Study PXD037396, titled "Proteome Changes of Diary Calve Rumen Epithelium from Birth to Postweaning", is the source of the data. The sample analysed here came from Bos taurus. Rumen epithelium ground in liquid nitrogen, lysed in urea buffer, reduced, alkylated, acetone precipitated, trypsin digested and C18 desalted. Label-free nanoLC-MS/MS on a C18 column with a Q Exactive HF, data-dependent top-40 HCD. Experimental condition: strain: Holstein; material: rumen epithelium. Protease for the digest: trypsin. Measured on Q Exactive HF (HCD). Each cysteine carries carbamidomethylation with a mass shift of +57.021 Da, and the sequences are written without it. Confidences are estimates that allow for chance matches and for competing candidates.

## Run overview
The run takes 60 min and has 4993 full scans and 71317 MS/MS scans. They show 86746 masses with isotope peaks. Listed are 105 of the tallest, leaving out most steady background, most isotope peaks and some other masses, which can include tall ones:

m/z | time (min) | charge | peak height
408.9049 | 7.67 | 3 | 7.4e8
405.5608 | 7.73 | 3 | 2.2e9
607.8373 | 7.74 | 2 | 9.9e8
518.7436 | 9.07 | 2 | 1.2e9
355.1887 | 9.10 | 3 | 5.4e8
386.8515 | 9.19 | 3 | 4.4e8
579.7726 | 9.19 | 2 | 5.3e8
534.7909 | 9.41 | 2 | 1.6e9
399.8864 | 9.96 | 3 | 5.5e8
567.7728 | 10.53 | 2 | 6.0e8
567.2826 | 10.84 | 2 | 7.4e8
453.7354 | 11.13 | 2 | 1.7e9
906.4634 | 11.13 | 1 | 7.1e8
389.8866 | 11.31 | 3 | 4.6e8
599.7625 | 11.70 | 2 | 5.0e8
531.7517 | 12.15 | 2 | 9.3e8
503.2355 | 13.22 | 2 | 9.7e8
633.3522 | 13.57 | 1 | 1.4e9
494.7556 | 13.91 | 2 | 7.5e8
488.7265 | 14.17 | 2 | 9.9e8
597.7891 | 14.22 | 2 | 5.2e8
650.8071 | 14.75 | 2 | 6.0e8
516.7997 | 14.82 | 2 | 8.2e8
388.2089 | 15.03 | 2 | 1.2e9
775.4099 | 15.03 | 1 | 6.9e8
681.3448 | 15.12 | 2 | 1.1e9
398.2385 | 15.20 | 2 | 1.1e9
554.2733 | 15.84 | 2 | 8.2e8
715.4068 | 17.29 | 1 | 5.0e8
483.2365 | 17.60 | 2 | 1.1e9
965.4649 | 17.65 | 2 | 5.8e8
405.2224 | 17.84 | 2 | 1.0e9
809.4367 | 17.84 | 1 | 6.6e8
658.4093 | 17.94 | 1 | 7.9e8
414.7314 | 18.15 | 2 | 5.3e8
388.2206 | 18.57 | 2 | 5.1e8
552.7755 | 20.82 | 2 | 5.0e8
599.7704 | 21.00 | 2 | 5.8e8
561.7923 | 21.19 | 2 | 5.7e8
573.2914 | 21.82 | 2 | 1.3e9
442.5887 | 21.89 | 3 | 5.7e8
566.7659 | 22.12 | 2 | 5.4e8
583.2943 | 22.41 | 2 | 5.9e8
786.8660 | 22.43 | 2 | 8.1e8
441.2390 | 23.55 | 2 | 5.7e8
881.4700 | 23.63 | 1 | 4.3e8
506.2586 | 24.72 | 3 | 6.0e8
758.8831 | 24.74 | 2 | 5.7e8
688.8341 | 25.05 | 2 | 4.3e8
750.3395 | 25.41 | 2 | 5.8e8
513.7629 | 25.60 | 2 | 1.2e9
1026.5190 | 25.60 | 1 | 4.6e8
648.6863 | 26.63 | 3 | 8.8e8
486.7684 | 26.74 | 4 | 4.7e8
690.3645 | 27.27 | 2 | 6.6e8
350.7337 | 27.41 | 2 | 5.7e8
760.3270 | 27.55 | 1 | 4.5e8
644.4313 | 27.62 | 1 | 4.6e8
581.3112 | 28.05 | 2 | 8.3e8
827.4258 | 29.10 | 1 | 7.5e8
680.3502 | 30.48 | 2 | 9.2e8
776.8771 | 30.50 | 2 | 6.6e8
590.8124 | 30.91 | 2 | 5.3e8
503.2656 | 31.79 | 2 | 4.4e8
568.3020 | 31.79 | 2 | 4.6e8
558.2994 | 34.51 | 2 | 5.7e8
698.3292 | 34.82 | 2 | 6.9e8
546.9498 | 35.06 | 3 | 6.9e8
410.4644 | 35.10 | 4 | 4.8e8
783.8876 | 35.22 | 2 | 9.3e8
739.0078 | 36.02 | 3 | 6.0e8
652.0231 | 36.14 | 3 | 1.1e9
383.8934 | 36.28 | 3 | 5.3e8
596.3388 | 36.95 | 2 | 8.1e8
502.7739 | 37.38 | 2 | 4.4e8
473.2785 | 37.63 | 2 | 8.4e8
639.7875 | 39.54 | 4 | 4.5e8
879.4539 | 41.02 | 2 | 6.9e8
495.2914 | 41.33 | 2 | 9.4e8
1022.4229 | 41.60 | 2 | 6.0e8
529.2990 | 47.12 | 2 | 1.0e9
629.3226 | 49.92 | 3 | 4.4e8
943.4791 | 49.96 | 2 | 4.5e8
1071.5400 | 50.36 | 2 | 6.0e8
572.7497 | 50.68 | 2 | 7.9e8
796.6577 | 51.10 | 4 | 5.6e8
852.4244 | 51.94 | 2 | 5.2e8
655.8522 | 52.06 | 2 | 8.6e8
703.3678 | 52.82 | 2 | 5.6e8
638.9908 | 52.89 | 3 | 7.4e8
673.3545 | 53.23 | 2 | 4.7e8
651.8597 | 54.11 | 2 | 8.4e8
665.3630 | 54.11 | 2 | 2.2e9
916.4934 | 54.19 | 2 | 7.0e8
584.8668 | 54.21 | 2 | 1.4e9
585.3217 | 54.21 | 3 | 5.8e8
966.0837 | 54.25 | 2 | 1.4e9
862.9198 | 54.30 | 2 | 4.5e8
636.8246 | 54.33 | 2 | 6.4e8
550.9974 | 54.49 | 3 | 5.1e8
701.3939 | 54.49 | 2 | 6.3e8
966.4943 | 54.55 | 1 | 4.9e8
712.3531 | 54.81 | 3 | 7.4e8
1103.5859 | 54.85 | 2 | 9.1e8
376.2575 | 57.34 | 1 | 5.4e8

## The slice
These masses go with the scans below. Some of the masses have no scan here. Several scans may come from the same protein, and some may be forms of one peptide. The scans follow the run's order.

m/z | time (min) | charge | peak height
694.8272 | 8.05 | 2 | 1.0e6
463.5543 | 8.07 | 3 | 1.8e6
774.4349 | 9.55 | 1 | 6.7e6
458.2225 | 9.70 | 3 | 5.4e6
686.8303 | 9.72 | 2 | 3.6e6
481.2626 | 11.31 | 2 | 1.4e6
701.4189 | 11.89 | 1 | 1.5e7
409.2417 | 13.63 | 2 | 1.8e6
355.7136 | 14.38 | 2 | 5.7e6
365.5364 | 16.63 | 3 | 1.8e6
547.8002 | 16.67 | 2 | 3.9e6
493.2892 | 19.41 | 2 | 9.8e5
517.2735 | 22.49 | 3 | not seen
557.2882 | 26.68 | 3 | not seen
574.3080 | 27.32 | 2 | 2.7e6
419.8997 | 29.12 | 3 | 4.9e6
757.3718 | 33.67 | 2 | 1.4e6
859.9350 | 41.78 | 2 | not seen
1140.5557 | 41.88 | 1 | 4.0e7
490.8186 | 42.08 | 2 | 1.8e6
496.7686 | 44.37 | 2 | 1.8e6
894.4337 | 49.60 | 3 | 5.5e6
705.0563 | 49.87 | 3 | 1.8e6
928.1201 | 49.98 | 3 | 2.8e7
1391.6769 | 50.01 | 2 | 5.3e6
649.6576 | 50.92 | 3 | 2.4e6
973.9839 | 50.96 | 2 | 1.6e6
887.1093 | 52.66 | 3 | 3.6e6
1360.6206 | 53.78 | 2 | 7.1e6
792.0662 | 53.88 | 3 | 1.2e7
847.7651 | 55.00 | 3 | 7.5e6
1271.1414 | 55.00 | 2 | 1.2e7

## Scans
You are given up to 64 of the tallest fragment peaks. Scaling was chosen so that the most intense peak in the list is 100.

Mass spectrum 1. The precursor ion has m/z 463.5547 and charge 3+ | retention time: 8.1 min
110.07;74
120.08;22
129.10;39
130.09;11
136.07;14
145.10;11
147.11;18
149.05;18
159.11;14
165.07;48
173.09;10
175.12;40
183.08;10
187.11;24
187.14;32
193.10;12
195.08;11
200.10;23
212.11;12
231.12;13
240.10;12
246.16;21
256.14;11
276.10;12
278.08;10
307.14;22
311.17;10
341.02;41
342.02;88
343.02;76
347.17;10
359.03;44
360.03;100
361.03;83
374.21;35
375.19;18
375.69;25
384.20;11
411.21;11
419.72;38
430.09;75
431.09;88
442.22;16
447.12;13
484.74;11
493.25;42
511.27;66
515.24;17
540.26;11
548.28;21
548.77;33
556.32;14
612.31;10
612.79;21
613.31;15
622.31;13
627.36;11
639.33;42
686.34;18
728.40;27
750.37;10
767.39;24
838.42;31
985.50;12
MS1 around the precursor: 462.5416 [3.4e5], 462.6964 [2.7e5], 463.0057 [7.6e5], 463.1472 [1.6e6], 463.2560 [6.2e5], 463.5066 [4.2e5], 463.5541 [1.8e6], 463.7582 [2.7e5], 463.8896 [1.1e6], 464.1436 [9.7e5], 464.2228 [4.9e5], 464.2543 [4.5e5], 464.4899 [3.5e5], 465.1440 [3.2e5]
Assignment: M(+15.99)QQFAQQHQAR (99%)
Explained peaks: 175.12 y(1), 246.16 y(2), 374.21 y(3), 511.27 y(4), 256.14 y(4)^2+, 639.33 y(5), 767.39 y(6), 384.20 y(6)^2+, 838.42 y(7), 419.72 y(7)^2+, 985.50 y(8), 493.25 y(8)^2+, 276.10 b(2), 622.31 y(5)-NH3, 750.37 y(6)-NH3, 375.69 y(6)-NH3^2+, 411.21 y(7)-NH3^2+, 484.74 y(8)-NH3^2+, 548.77 y(9)-NH3^2+, 612.79 y(10)-NH3^2+, 442.22 parent-CH4SO^3+, 347.17 int QFA, 110.07 H immonium, 120.08 F immonium

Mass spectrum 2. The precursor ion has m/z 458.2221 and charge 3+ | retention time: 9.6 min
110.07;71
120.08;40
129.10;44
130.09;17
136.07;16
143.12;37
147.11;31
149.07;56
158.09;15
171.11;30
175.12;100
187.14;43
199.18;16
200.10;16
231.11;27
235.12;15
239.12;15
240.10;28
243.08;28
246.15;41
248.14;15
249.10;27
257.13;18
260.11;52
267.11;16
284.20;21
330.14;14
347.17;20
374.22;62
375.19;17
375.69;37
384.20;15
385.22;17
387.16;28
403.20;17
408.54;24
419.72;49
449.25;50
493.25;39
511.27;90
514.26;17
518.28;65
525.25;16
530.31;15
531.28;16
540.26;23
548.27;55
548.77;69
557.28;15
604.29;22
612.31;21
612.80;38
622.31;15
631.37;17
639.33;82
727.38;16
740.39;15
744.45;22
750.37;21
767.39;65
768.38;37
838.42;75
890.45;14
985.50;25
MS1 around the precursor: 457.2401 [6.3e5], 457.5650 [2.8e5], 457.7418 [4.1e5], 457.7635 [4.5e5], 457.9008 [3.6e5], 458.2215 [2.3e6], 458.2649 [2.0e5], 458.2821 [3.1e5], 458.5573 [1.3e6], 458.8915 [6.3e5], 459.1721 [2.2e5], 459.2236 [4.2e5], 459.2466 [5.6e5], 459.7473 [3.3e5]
Compared with scan 1, the neutral mass is about 16.00 Da lighter. The peaks in common include that scan's y(4), y(5), y(6), y(6)^2+, y(7), y(7)^2+, y(8) and y(8)^2+. Moved by the same mass: scan 1's b(2) to 260.11.
Assignment: MQQFAQQHQAR (99%)
Explained peaks: 175.12 y(1), 246.15 y(2), 374.22 y(3), 511.27 y(4), 639.33 y(5), 767.39 y(6), 384.20 y(6)^2+, 838.42 y(7), 419.72 y(7)^2+, 985.50 y(8), 493.25 y(8)^2+, 557.28 y(9)^2+, 260.11 b(2), 158.09 y(1)-NH3, 622.31 y(5)-NH3, 750.37 y(6)-NH3, 375.69 y(6)-NH3^2+, 548.77 y(9)-NH3^2+, 612.80 y(10)-NH3^2+, 243.08 b(2)-NH3, 200.10 int AQ, 257.13 int QQ, 347.17 int QFA, 110.07 H immonium, 120.08 F immonium

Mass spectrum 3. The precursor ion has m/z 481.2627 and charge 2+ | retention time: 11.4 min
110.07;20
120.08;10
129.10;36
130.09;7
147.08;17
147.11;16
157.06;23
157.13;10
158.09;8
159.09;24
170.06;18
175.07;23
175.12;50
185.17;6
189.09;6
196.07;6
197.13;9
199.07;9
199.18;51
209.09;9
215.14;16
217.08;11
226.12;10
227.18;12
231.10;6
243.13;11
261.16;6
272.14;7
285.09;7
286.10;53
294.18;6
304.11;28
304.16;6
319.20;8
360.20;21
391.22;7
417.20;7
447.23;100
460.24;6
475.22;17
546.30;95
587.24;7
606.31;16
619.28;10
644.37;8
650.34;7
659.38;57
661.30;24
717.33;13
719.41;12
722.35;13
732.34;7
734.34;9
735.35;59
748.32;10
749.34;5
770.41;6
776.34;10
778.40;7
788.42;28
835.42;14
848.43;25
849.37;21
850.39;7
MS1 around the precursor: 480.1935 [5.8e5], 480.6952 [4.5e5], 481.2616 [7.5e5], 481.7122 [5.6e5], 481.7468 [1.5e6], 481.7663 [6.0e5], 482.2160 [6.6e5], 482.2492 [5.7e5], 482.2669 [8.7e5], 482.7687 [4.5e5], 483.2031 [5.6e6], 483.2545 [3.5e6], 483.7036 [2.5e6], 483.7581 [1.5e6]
Assignment: ILEGTETAK (99%)
Explained peaks: 147.11 y(1), 319.20 y(3), 606.31 y(6), 735.35 y(7), 848.43 y(8), 227.18 b(2), 129.10 y(1)-H2O, 130.09 y(1)-NH3, 717.33 y(7)-H2O, 199.18 a(2)

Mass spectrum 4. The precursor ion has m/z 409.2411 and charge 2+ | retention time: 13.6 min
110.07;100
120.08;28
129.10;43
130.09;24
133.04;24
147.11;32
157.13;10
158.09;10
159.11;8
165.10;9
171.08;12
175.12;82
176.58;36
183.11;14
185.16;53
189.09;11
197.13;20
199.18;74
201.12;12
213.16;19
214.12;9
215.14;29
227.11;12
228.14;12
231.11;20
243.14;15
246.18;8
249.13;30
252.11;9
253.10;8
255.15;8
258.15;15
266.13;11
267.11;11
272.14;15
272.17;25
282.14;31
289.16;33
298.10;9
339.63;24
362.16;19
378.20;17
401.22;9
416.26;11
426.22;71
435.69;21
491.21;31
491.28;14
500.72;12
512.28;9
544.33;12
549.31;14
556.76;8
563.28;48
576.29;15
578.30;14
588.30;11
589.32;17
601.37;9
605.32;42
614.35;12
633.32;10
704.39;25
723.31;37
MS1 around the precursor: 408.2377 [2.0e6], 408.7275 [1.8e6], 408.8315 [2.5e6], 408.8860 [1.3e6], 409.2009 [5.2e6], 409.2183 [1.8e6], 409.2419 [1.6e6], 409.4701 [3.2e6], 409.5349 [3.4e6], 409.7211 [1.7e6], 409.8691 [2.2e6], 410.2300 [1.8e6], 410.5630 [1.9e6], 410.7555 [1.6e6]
Assignment: IVNLGSSK (99%)
Explained peaks: 147.11 y(1), 378.20 y(4), 491.28 y(5), 605.32 y(6), 704.39 y(7), 213.16 b(2), 129.10 y(1)-H2O, 130.09 y(1)-NH3, 588.30 y(6)-NH3, 185.16 a(2)

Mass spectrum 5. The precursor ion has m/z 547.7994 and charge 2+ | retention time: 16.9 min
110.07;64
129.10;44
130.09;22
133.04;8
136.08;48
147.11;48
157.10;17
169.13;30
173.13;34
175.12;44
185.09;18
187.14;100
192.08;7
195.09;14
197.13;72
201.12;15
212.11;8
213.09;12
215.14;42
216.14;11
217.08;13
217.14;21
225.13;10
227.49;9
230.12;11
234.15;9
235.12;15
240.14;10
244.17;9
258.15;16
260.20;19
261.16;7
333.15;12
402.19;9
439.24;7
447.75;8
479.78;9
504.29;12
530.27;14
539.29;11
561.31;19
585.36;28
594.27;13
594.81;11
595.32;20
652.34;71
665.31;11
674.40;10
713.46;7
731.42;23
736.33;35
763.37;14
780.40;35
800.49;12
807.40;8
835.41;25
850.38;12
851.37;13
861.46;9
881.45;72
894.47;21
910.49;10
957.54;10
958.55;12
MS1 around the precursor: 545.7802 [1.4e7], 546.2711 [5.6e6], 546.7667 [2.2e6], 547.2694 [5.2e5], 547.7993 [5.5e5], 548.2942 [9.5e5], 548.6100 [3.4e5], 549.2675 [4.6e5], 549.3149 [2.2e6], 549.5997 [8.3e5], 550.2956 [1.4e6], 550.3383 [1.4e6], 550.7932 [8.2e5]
Assignment: HGGENVAAVLK (99%)
Explained peaks: 147.11 y(1), 260.20 y(2), 957.54 y(10), 195.09 b(2), 594.27 b(6), 665.31 b(7), 333.15 b(7)^2+, 736.33 b(8), 835.41 b(9), 129.10 y(1)-H2O, 130.09 y(1)-NH3, 539.29 parent-NH3^2+, 110.07 H immonium, 958.55 y(10) isotope

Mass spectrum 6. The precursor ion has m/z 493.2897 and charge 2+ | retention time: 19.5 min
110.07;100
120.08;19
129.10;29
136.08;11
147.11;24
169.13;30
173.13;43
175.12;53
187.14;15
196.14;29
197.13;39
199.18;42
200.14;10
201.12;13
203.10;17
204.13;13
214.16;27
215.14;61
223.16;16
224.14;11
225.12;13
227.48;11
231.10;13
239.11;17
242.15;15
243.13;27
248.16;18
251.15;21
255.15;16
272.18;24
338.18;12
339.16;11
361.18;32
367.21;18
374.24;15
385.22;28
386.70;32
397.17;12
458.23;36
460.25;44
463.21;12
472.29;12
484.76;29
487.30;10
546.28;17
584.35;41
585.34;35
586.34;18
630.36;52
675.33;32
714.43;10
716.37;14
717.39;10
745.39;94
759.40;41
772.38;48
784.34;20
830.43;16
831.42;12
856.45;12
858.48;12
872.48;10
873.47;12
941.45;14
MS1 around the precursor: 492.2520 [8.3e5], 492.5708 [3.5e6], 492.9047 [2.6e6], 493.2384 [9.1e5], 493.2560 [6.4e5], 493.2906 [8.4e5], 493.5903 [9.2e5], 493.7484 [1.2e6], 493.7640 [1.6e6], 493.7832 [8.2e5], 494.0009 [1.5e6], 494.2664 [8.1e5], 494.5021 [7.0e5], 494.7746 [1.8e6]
Assignment: LLEGQAGLGK (90%)
Explained peaks: 147.11 y(1), 204.13 y(2), 374.24 y(4), 630.36 y(7), 759.40 y(8), 872.48 y(9), 129.10 y(1)-H2O, 199.18 a(2)

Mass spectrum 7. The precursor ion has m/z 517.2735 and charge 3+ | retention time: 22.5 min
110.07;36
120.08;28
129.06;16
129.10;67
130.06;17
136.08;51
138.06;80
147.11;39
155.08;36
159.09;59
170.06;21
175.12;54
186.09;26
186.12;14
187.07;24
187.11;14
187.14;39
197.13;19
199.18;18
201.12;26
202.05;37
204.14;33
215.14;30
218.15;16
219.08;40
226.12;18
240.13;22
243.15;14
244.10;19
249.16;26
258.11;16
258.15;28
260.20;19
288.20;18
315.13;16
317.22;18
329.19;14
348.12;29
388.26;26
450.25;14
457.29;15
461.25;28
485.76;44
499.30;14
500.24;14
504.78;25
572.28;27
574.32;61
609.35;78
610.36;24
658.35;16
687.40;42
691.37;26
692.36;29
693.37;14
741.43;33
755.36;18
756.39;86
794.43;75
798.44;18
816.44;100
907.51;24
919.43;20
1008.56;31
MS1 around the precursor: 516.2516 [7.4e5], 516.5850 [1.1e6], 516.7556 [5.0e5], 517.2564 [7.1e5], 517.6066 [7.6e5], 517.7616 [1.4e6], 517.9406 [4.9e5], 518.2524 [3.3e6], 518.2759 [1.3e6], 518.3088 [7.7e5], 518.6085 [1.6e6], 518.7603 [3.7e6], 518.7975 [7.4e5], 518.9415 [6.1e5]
Assignment: AGGEAGVTLGQPHLSR (99%)
Explained peaks: 175.12 y(1), 609.35 y(5), 794.43 y(7), 907.51 y(8), 1008.56 y(9), 504.78 y(9)^2+, 129.06 b(2), 186.09 b(3), 315.13 b(4), 756.39 b(9), 574.32 y(11)-NH3^2+, 240.13 int GVT-H2O, 258.15 int GVT, 110.07 H immonium

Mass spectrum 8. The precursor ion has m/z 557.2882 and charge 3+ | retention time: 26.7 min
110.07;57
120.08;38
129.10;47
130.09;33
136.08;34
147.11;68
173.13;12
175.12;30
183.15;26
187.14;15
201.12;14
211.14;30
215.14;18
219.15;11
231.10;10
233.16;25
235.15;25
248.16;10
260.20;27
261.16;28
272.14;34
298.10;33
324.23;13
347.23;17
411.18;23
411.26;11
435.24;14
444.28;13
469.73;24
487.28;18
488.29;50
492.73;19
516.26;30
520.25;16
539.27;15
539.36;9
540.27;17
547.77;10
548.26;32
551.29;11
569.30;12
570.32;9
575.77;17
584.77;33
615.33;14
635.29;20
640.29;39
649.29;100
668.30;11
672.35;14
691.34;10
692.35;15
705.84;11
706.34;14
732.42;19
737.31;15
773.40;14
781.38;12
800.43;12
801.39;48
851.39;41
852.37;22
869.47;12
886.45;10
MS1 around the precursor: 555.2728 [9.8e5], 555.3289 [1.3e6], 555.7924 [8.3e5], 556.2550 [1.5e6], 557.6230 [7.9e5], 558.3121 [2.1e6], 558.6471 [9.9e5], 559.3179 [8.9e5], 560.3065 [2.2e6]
Assignment: RDPFVGEHTEEILK (99%)
Explained peaks: 147.11 y(1), 260.20 y(2), 187.14 y(3)^2+, 732.42 y(6), 869.47 y(7), 435.24 y(7)^2+, 272.14 b(2), 516.26 b(4), 615.33 b(5), 672.35 b(6), 801.39 b(7), 469.73 b(8)^2+, 520.25 b(9)^2+, 584.77 b(10)^2+, 649.29 b(11)^2+, 705.84 b(12)^2+, 129.10 y(1)-H2O, 130.09 y(1)-NH3, 569.30 y(10)-NH3^2+, 575.77 b(10)-H2O^2+, 640.29 b(11)-H2O^2+, 773.40 a(7), 551.29 parent-H2O^3+, 231.10 int TE, 110.07 H immonium, 120.08 F immonium, 706.34 b(12)^2+ isotope

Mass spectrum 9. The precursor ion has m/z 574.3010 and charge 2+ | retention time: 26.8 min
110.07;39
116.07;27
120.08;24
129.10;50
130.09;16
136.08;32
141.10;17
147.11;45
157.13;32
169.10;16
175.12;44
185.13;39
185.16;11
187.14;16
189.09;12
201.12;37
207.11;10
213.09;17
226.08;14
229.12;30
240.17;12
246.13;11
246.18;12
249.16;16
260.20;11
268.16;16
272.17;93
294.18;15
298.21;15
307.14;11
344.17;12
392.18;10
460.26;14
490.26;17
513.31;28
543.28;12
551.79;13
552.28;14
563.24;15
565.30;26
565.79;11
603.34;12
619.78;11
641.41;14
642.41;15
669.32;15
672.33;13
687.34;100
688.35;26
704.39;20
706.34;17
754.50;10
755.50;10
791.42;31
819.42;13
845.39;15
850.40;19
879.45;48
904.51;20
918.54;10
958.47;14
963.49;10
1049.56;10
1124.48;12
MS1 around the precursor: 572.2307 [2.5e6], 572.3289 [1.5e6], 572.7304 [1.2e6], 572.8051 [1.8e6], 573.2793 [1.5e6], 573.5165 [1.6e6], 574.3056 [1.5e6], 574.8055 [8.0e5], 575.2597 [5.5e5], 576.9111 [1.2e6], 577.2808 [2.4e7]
Assignment: QDLSTLDVTR (90%)
Explained peaks: 175.12 y(1), 490.26 y(4), 603.34 y(5), 704.39 y(6), 791.42 y(7), 904.51 y(8), 226.08 b(2)-H2O, 565.30 parent-H2O^2+, 565.79 parent-NH3^2+

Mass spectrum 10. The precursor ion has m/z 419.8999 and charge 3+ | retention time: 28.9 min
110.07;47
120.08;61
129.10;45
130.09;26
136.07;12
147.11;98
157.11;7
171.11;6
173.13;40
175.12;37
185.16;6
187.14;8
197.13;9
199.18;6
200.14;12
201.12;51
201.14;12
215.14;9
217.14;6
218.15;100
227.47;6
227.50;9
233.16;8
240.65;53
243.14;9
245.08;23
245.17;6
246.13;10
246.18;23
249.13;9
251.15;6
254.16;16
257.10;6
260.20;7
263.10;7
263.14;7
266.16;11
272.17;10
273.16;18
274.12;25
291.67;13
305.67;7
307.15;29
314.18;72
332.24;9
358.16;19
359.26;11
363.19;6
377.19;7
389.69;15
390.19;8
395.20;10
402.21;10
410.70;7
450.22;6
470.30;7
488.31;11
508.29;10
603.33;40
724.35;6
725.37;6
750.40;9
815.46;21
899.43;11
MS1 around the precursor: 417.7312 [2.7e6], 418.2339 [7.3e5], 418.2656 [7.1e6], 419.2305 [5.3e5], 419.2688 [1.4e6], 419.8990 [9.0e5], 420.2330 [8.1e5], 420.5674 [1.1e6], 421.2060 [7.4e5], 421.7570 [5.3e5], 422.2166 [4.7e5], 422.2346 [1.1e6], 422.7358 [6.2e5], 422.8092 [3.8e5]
Assignment: HKELFDELVK (99%)
Explained peaks: 147.11 y(1), 246.18 y(2), 359.26 y(3), 488.31 y(4), 603.33 y(5), 750.40 y(6), 266.16 b(2), 395.20 b(3), 508.29 b(4), 899.43 b(7), 450.22 b(7)^2+, 129.10 y(1)-H2O, 130.09 y(1)-NH3, 470.30 y(4)-H2O, 249.13 b(2)-NH3, 377.19 b(3)-H2O, 246.13 b(4)-NH3^2+, 358.16 int DEL, 110.07 H immonium, 120.08 F immonium

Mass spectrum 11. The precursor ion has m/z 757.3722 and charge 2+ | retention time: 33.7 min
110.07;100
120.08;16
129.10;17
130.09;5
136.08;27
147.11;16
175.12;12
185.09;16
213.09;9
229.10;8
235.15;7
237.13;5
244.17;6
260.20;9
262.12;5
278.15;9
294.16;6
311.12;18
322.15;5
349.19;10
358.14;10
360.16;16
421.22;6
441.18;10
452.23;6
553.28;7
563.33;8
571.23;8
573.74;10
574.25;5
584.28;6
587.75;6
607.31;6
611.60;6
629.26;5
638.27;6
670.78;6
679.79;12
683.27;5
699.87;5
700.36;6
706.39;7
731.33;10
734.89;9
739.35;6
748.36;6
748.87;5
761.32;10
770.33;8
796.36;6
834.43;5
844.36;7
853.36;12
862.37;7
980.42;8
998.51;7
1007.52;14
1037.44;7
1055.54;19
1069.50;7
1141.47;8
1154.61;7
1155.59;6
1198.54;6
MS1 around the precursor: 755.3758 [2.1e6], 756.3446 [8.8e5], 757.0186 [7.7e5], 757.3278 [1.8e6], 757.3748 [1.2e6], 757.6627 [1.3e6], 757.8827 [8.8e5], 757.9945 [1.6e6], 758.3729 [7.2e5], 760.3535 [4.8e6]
Compared with scan 8, the neutral mass is about 156.11 Da lighter. Recurring here: that scan's y(1) and y(2). Moved by the same mass, divided by the ion's charge: scan 8's b(11)^2+ to 571.23 (b(10)^2+ here).
Assignment: DPFVGEHTEEILK (90%)
Explained peaks: 147.11 y(1), 260.20 y(2), 998.51 y(8), 1055.54 y(9), 1154.61 y(10), 699.87 y(12)^2+, 213.09 b(2), 360.16 b(3), 1141.47 b(10), 571.23 b(10)^2+, 129.10 y(1)-H2O, 130.09 y(1)-NH3, 185.09 a(2), 748.87 parent-NH3^2+, 110.07 H immonium, 120.08 F immonium

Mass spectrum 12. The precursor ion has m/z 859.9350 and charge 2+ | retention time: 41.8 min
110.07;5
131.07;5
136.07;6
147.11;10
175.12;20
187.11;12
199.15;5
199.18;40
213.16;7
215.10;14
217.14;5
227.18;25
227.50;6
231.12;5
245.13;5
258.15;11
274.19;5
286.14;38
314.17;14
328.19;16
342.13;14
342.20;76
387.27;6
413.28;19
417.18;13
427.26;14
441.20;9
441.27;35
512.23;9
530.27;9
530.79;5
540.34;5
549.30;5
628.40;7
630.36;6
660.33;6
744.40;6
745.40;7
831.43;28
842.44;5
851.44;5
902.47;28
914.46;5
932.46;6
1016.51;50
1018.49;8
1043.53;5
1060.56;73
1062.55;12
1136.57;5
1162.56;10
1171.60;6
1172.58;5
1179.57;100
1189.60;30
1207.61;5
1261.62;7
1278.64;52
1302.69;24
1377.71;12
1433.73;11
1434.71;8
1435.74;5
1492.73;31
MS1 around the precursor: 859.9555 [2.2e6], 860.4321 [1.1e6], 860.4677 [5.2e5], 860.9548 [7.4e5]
Assignment: ADVMLEPFRPGVMEK (90%)
Explained peaks: 147.11 y(1), 660.33 y(6), 1060.56 y(9), 530.79 y(9)^2+, 1189.60 y(10), 1302.69 y(11), 1433.73 y(12), 286.14 b(3), 417.18 b(4), 530.27 b(5), 1043.53 y(9)-NH3, 1171.60 y(10)-H2O, 1172.58 y(10)-NH3, 258.15 a(3)

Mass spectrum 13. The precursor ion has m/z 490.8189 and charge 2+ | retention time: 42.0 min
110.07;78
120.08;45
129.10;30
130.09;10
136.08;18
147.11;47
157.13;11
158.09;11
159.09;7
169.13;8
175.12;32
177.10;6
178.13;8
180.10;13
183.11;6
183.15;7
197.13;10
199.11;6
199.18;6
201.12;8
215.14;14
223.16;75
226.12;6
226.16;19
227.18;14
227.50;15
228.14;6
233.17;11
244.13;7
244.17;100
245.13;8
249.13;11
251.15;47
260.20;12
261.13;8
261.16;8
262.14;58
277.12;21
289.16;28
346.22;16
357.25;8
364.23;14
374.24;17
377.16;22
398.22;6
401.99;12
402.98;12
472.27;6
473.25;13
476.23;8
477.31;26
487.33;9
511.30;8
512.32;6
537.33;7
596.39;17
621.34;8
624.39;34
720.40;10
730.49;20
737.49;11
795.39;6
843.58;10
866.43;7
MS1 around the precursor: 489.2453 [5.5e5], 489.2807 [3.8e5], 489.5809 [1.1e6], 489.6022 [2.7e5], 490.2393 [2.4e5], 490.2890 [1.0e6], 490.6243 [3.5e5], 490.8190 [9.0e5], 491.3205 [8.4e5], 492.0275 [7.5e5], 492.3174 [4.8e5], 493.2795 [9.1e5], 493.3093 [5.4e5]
Assignment: HLIILPFK (70%)
Explained peaks: 147.11 y(1), 730.49 y(6), 843.58 y(7), 251.15 b(2), 364.23 b(3), 477.31 b(4), 129.10 y(1)-H2O, 130.09 y(1)-NH3, 346.22 b(3)-H2O, 223.16 a(2), 110.07 H immonium, 120.08 F immonium

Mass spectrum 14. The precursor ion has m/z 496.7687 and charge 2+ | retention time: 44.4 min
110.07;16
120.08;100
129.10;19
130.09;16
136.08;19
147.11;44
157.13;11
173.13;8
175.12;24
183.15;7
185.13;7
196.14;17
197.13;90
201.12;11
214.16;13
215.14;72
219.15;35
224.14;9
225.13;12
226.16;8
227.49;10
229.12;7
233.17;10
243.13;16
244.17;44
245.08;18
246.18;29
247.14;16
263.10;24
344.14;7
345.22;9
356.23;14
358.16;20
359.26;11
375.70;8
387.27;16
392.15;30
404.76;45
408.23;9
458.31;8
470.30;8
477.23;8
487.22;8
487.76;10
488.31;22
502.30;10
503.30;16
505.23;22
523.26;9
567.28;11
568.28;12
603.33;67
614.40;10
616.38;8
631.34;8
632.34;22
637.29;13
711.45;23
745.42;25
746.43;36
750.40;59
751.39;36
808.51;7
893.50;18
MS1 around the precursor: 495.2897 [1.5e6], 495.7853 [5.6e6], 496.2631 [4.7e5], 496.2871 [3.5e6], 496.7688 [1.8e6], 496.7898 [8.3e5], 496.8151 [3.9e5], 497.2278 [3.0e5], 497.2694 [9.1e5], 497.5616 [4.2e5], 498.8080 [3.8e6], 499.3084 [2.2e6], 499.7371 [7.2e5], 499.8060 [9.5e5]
Relative to scan 10, the neutral mass is about 265.16 Da lighter. Shared peaks include that scan's y(1), y(2), y(3), y(4), y(5) and y(6). Shifted by that mass: scan 10's b(4) to 243.13 (b(2) here).
Assignment: ELFDELVK (99%)
Explained peaks: 147.11 y(1), 246.18 y(2), 359.26 y(3), 488.31 y(4), 603.33 y(5), 750.40 y(6), 375.70 y(6)^2+, 243.13 b(2), 505.23 b(4), 129.10 y(1)-H2O, 130.09 y(1)-NH3, 470.30 y(4)-H2O, 225.13 b(2)-H2O, 487.22 b(4)-H2O, 215.14 a(2), 477.23 a(4), 487.76 parent-H2O^2+, 358.16 int DEL, 392.15 int FDE, 120.08 F immonium

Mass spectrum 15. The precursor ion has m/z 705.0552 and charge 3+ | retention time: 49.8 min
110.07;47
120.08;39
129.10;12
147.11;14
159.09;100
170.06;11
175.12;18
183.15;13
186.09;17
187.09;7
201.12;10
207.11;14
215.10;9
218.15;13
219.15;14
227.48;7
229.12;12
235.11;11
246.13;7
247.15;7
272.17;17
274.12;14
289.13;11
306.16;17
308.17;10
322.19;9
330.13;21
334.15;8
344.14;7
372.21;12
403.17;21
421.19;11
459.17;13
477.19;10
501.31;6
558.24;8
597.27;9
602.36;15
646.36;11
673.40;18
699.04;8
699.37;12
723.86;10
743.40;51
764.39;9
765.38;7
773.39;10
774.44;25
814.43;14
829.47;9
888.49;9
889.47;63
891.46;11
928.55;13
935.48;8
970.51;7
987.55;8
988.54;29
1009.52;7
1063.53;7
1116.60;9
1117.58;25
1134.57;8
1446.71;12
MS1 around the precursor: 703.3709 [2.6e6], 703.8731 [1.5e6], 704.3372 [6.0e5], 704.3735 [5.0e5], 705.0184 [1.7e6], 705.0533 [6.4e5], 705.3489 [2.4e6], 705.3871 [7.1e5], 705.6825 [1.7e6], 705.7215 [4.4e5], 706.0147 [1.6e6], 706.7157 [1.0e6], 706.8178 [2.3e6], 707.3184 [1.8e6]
Assignment: IGHTGMPIQHIVENVVAVAK (90%)
Explained peaks: 147.11 y(1), 218.15 y(2), 829.47 y(8), 928.55 y(9), 308.17 b(3), 935.48 b(9), 764.39 b(14)^2+, 129.10 y(1)-H2O, 201.12 y(2)-NH3, 110.07 H immonium
Further peaks fit a co-eluting peptide: FSWFVDDVEVNTATTKPR [z=3] - 175.12 y(1), 235.11 b(2), 272.17 y(2), 421.19 b(3), 501.31 y(4), 602.36 y(5), 673.40 y(6), 774.44 y(7), 888.49 y(8), 987.55 y(9), 1116.60 y(10)

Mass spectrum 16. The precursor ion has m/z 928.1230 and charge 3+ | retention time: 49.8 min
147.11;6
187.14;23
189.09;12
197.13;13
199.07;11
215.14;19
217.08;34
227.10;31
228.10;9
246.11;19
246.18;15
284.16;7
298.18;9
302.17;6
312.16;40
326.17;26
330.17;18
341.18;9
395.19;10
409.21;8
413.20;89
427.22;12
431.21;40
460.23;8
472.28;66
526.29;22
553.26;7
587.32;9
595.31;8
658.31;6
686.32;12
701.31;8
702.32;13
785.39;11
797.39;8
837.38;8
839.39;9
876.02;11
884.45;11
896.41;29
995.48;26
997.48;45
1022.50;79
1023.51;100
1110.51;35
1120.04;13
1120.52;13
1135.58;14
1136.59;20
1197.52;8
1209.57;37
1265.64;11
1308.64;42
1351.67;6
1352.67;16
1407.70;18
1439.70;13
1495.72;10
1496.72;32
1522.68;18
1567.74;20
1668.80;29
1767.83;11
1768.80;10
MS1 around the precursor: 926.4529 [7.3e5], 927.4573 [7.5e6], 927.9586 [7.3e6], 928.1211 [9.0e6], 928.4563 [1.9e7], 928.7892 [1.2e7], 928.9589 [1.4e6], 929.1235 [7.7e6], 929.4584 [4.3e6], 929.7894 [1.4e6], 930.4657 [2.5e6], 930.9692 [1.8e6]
Assignment: DTLTISGTPEVTCVVVDVGHDDPEVK (99%)
Explained peaks: 147.11 y(1), 246.18 y(2), 472.28 y(4), 702.32 y(6), 839.39 y(7), 896.41 y(8), 995.48 y(9), 1110.51 y(10), 1209.57 y(11), 1308.64 y(12), 1407.70 y(13), 1567.74 y(14), 1668.80 y(15), 997.48 y(18)^2+, 1120.04 y(21)^2+, 217.08 b(2), 330.17 b(3), 431.21 b(4), 199.07 b(2)-H2O, 312.16 b(3)-H2O, 413.20 b(4)-H2O, 526.29 b(5)-H2O, 189.09 a(2), 302.17 a(3), 187.14 int TL-CO, 197.13 int TL-H2O, 215.14 int TL, 227.10 int PE, 326.17 int PEV, 427.22 int TPEV, 686.32 int PEVTCV
Further peaks fit a co-eluting peptide: SGTIGSSELPGAFEAAGFR [z=2] - 246.11 b(3), 797.39 y(7), 1022.50 y(10), 1135.58 y(11), 1351.67 y(13), 1495.72 y(15)

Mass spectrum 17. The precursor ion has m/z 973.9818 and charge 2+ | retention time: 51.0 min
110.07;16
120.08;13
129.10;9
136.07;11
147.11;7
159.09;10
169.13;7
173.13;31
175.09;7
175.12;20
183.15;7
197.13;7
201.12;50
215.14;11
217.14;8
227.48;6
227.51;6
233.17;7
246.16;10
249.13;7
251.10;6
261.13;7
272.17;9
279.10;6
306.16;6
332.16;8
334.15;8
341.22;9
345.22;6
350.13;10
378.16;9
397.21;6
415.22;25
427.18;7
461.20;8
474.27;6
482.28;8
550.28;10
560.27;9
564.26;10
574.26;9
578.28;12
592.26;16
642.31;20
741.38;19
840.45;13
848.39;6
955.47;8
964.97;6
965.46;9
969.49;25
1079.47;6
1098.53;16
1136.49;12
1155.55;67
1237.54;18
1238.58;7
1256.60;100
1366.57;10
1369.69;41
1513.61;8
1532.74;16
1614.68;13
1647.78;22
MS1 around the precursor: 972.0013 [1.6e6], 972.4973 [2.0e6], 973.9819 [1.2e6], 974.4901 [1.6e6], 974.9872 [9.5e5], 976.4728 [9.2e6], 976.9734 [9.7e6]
Assignment: SLVDYLTGEEVVCHVAR (99%)
Explained peaks: 175.12 y(1), 246.16 y(2), 345.22 y(3), 482.28 y(4), 642.31 y(5), 741.38 y(6), 840.45 y(7), 969.49 y(8), 1098.53 y(9), 1155.55 y(10), 1256.60 y(11), 1369.69 y(12), 1532.74 y(13), 1647.78 y(14), 201.12 b(2), 415.22 b(4), 578.28 b(5), 1238.58 y(11)-H2O, 397.21 b(4)-H2O, 560.27 b(5)-H2O, 173.13 a(2), 550.28 a(5), 964.97 parent-H2O^2+, 965.46 parent-NH3^2+, 197.13 int LT-H2O, 215.14 int LT, 251.10 int DY-CO, 279.10 int DY, 378.16 int VDY, 110.07 H immonium, 136.07 Y immonium

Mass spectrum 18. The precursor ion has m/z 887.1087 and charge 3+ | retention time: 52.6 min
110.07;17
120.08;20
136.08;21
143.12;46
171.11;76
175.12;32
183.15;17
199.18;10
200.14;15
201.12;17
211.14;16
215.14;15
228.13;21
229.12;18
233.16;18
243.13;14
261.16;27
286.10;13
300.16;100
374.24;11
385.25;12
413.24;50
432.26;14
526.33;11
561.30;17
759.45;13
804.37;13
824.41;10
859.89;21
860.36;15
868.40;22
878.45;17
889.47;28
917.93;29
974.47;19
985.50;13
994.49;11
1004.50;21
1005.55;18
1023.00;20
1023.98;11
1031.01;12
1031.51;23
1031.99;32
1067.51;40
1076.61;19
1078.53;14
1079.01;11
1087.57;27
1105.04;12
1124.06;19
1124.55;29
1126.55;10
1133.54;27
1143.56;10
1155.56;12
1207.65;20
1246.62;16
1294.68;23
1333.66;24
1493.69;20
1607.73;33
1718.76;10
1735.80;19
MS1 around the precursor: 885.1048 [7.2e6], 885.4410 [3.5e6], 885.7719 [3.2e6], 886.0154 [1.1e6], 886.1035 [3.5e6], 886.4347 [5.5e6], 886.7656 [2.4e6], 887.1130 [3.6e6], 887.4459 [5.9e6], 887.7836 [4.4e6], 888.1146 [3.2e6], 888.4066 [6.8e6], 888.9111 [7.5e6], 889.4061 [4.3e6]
Assignment: AVELLADIVQNCSLEDSQIEKER (99%)
Explained peaks: 175.12 y(1), 432.26 y(3), 561.30 y(4), 889.47 y(7), 1004.50 y(8), 1133.54 y(9), 1246.62 y(10), 1333.66 y(11), 1493.69 y(12), 1607.73 y(13), 804.37 y(13)^2+, 1735.80 y(14), 868.40 y(14)^2+, 917.93 y(15)^2+, 974.47 y(16)^2+, 1031.99 y(17)^2+, 1067.51 y(18)^2+, 1124.06 y(19)^2+, 171.11 b(2), 300.16 b(3), 413.24 b(4), 526.33 b(5), 1718.76 y(14)-NH3, 859.89 y(14)-NH3^2+, 143.12 a(2), 200.14 int VQ-CO, 201.12 int SL, 215.14 int EL-CO, 228.13 int VQ, 229.12 int VE, 243.13 int EL

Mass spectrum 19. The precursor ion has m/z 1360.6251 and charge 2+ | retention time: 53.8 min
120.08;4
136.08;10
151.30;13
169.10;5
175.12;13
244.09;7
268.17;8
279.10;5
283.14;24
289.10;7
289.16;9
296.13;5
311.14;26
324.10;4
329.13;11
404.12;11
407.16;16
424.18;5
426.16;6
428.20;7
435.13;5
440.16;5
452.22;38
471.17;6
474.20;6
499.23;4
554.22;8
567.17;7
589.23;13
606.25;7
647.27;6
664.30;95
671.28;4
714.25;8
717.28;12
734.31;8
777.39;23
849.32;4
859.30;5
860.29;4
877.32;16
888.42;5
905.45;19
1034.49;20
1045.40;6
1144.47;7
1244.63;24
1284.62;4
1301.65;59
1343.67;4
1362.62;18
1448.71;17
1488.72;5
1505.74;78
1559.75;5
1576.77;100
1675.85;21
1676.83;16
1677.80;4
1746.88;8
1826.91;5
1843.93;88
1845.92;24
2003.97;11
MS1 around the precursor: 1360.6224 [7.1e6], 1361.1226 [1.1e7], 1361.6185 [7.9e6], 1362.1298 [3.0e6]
Assignment: YFYDQCPAVAGFGPIEQLPDYNR (99%)
Explained peaks: 175.12 y(1), 289.16 y(2), 452.22 y(3), 664.30 y(5), 777.39 y(6), 905.45 y(7), 1034.49 y(8), 1244.63 y(10), 1301.65 y(11), 1448.71 y(12), 1505.74 y(13), 1576.77 y(14), 1675.85 y(15), 1746.88 y(16), 1843.93 y(17), 2003.97 y(18), 311.14 b(2), 474.20 b(3), 589.23 b(4), 717.28 b(5), 877.32 b(6), 1045.40 b(8), 1144.47 b(9), 647.27 y(5)-NH3, 888.42 y(7)-NH3, 1284.62 y(11)-NH3, 1488.72 y(13)-NH3, 1559.75 y(14)-NH3, 1826.91 y(17)-NH3, 859.30 b(6)-H2O, 860.29 b(6)-NH3, 283.14 a(2), 849.32 a(6), 169.10 int PA, 244.09 int DQ, 268.17 int PAV, 279.10 int YD, 289.10 int QC, 329.13 int CPA, 404.12 int DQC, 407.16 int YDQ, 426.16 int FYD, 428.20 int CPAV, 554.22 int FYDQ, 120.08 F immonium, 136.08 Y immonium

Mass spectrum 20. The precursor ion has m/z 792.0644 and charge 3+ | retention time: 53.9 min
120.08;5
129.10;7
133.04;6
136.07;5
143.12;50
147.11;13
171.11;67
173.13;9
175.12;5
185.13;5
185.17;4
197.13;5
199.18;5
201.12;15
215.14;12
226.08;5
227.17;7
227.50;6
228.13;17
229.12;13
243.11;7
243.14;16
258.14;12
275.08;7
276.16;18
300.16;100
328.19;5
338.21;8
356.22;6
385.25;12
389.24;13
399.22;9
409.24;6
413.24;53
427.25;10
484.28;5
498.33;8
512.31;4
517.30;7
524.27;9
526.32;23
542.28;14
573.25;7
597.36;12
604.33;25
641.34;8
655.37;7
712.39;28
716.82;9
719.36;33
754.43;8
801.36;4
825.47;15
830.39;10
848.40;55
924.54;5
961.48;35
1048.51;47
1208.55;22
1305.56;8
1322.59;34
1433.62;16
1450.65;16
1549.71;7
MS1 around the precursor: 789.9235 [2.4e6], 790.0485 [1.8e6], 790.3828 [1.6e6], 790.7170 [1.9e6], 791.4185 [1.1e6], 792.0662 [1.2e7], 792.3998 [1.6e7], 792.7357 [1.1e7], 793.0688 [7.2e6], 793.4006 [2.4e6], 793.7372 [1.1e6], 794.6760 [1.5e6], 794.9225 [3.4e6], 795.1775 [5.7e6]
Against scan 18, the neutral mass is about 285.13 Da lighter. Recurring here: that scan's b(2), b(3), b(4) and b(5). Shifted by that mass: scan 18's y(7) to 604.33 (y(5) here), y(8) to 719.36 (y(6) here), y(9) to 848.40 (y(7) here), y(10) to 961.48 (y(8) here), y(11) to 1048.51 (y(9) here).
Assignment: AVELLADIVQNCSLEDSQIEK (99%)
Explained peaks: 147.11 y(1), 276.16 y(2), 389.24 y(3), 517.30 y(4), 604.33 y(5), 719.36 y(6), 848.40 y(7), 961.48 y(8), 1048.51 y(9), 1208.55 y(10), 1322.59 y(11), 1450.65 y(12), 1549.71 y(13), 171.11 b(2), 300.16 b(3), 413.24 b(4), 526.32 b(5), 597.36 b(6), 712.39 b(7), 825.47 b(8), 924.54 b(9), 129.10 y(1)-H2O, 258.14 y(2)-H2O, 830.39 y(7)-H2O, 1305.56 y(11)-NH3, 1433.62 y(12)-NH3, 716.82 y(12)-H2O^2+, 143.12 a(2), 385.25 a(4), 173.13 int SL-CO, 185.13 int LA, 199.18 int LL-CO, 201.12 int SL, 227.17 int LL, 228.13 int VQ, 229.12 int VE, 243.11 int QN, 275.08 int NC, 328.19 int DIV, 338.21 int ELL-H2O, 356.22 int ELL, 399.22 int ADIV, 427.25 int ELLA, 133.04 C(cam) immonium

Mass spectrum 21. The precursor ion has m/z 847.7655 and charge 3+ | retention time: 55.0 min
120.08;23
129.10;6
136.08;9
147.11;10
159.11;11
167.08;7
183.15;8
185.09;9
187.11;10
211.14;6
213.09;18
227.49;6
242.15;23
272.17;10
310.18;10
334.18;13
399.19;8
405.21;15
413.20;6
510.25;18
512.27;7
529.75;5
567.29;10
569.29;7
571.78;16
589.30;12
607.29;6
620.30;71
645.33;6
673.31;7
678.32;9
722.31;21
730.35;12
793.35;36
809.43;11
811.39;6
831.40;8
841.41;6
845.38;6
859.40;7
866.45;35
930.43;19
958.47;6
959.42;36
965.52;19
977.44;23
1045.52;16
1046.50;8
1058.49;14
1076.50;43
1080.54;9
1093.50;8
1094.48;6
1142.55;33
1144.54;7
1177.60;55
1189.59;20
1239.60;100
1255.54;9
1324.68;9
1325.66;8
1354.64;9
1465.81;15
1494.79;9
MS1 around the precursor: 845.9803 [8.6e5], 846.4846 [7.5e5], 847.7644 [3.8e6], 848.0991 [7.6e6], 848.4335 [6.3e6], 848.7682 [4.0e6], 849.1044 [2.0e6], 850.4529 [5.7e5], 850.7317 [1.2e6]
Assignment: SVFAMPETAIGLFPDVGGGYFLPR (90%)
Explained peaks: 272.17 y(2), 809.43 y(7), 866.45 y(8), 965.52 y(9), 1080.54 y(10), 1177.60 y(11), 589.30 y(11)^2+, 1324.68 y(12), 1494.79 y(14), 187.11 b(2), 334.18 b(3), 405.21 b(4), 845.38 b(8)-H2O, 159.11 a(2), 242.15 int AIG, 399.19 int PETA, 512.27 int PETAI, 569.29 int PETAIG, 120.08 F immonium, 136.08 Y immonium

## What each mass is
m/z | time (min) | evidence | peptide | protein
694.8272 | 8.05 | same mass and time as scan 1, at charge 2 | M(+15.99)QQFAQQHQAR | NDUFV1
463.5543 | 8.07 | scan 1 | M(+15.99)QQFAQQHQAR | NDUFV1
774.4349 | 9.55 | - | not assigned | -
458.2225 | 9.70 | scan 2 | MQQFAQQHQAR | NDUFV1
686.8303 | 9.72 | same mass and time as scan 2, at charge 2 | MQQFAQQHQAR | NDUFV1
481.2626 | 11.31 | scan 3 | ILEGTETAK | a variant or close relative of MRPS22
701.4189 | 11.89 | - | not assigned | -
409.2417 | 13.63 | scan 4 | IVNLGSSK | PHF5A
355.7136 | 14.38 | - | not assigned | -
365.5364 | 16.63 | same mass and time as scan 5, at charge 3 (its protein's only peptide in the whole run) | HGGENVAAVLK | ILVBL (rests on one peptide)
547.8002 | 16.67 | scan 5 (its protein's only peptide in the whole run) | HGGENVAAVLK | ILVBL (rests on one peptide)
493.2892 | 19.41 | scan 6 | LLEGQAGLGK | EMILIN1
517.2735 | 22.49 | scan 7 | AGGEAGVTLGQPHLSR | EIF2S3
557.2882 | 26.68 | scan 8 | RDPFVGEHTEEILK | AMACR
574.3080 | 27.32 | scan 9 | QDLSTLDVTR | a variant or close relative of EIF2S3
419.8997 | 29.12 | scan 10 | HKELFDELVK | ADK
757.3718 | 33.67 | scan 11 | DPFVGEHTEEILK | AMACR
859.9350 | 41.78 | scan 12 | ADVMLEPFRPGVMEK | AMACR
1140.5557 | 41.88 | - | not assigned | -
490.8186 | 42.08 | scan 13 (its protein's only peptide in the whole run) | HLIILPFK (uncertain) | GPR155, if the peptide is right (rests on one peptide)
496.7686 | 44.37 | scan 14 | ELFDELVK | ADK
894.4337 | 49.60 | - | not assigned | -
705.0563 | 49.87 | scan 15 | IGHTGMPIQHIVENVVAVAK | RSL1D1
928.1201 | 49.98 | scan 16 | DTLTISGTPEVTCVVVDVGHDDPEVK | Ig-like domain-containing protein (A0A3Q1M3L6)
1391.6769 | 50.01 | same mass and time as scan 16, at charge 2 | DTLTISGTPEVTCVVVDVGHDDPEVK | Ig-like domain-containing protein (A0A3Q1M3L6)
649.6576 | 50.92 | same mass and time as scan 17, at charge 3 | SLVDYLTGEEVVCHVAR | MRPL44
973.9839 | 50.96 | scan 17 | SLVDYLTGEEVVCHVAR | MRPL44
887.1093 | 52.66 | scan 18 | AVELLADIVQNCSLEDSQIEKER | UQCRC1
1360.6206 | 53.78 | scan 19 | YFYDQCPAVAGFGPIEQLPDYNR | UQCRC1
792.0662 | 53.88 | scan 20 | AVELLADIVQNCSLEDSQIEK | UQCRC1
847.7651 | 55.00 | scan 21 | SVFAMPETAIGLFPDVGGGYFLPR | HIBCH
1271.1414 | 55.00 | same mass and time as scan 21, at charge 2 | SVFAMPETAIGLFPDVGGGYFLPR | HIBCH

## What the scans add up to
- Scans 7 and 9: 2 peptides of Eukaryotic translation initiation factor 2 subunit 3 (EIF2S3, Q2KHU8) or of its close relatives.
- Scans 8, 11 and 12: 3 peptides of Alpha-methylacyl-CoA racemase (AMACR, Q148I9). These scans cover residues 72-86 and 341-354 of its 381 residues.
- Scans 10 and 14: 2 peptides of Adenosine kinase (ADK, A0AAA9RZ79). These scans cover residues 62-71 of its 362 residues.
- Scans 18, 19 and 20: 3 peptides of Cytochrome b-c1 complex subunit 1, mitochondrial (UQCRC1, P31800). These scans cover residues 143-165 and 448-470 of its 480 residues.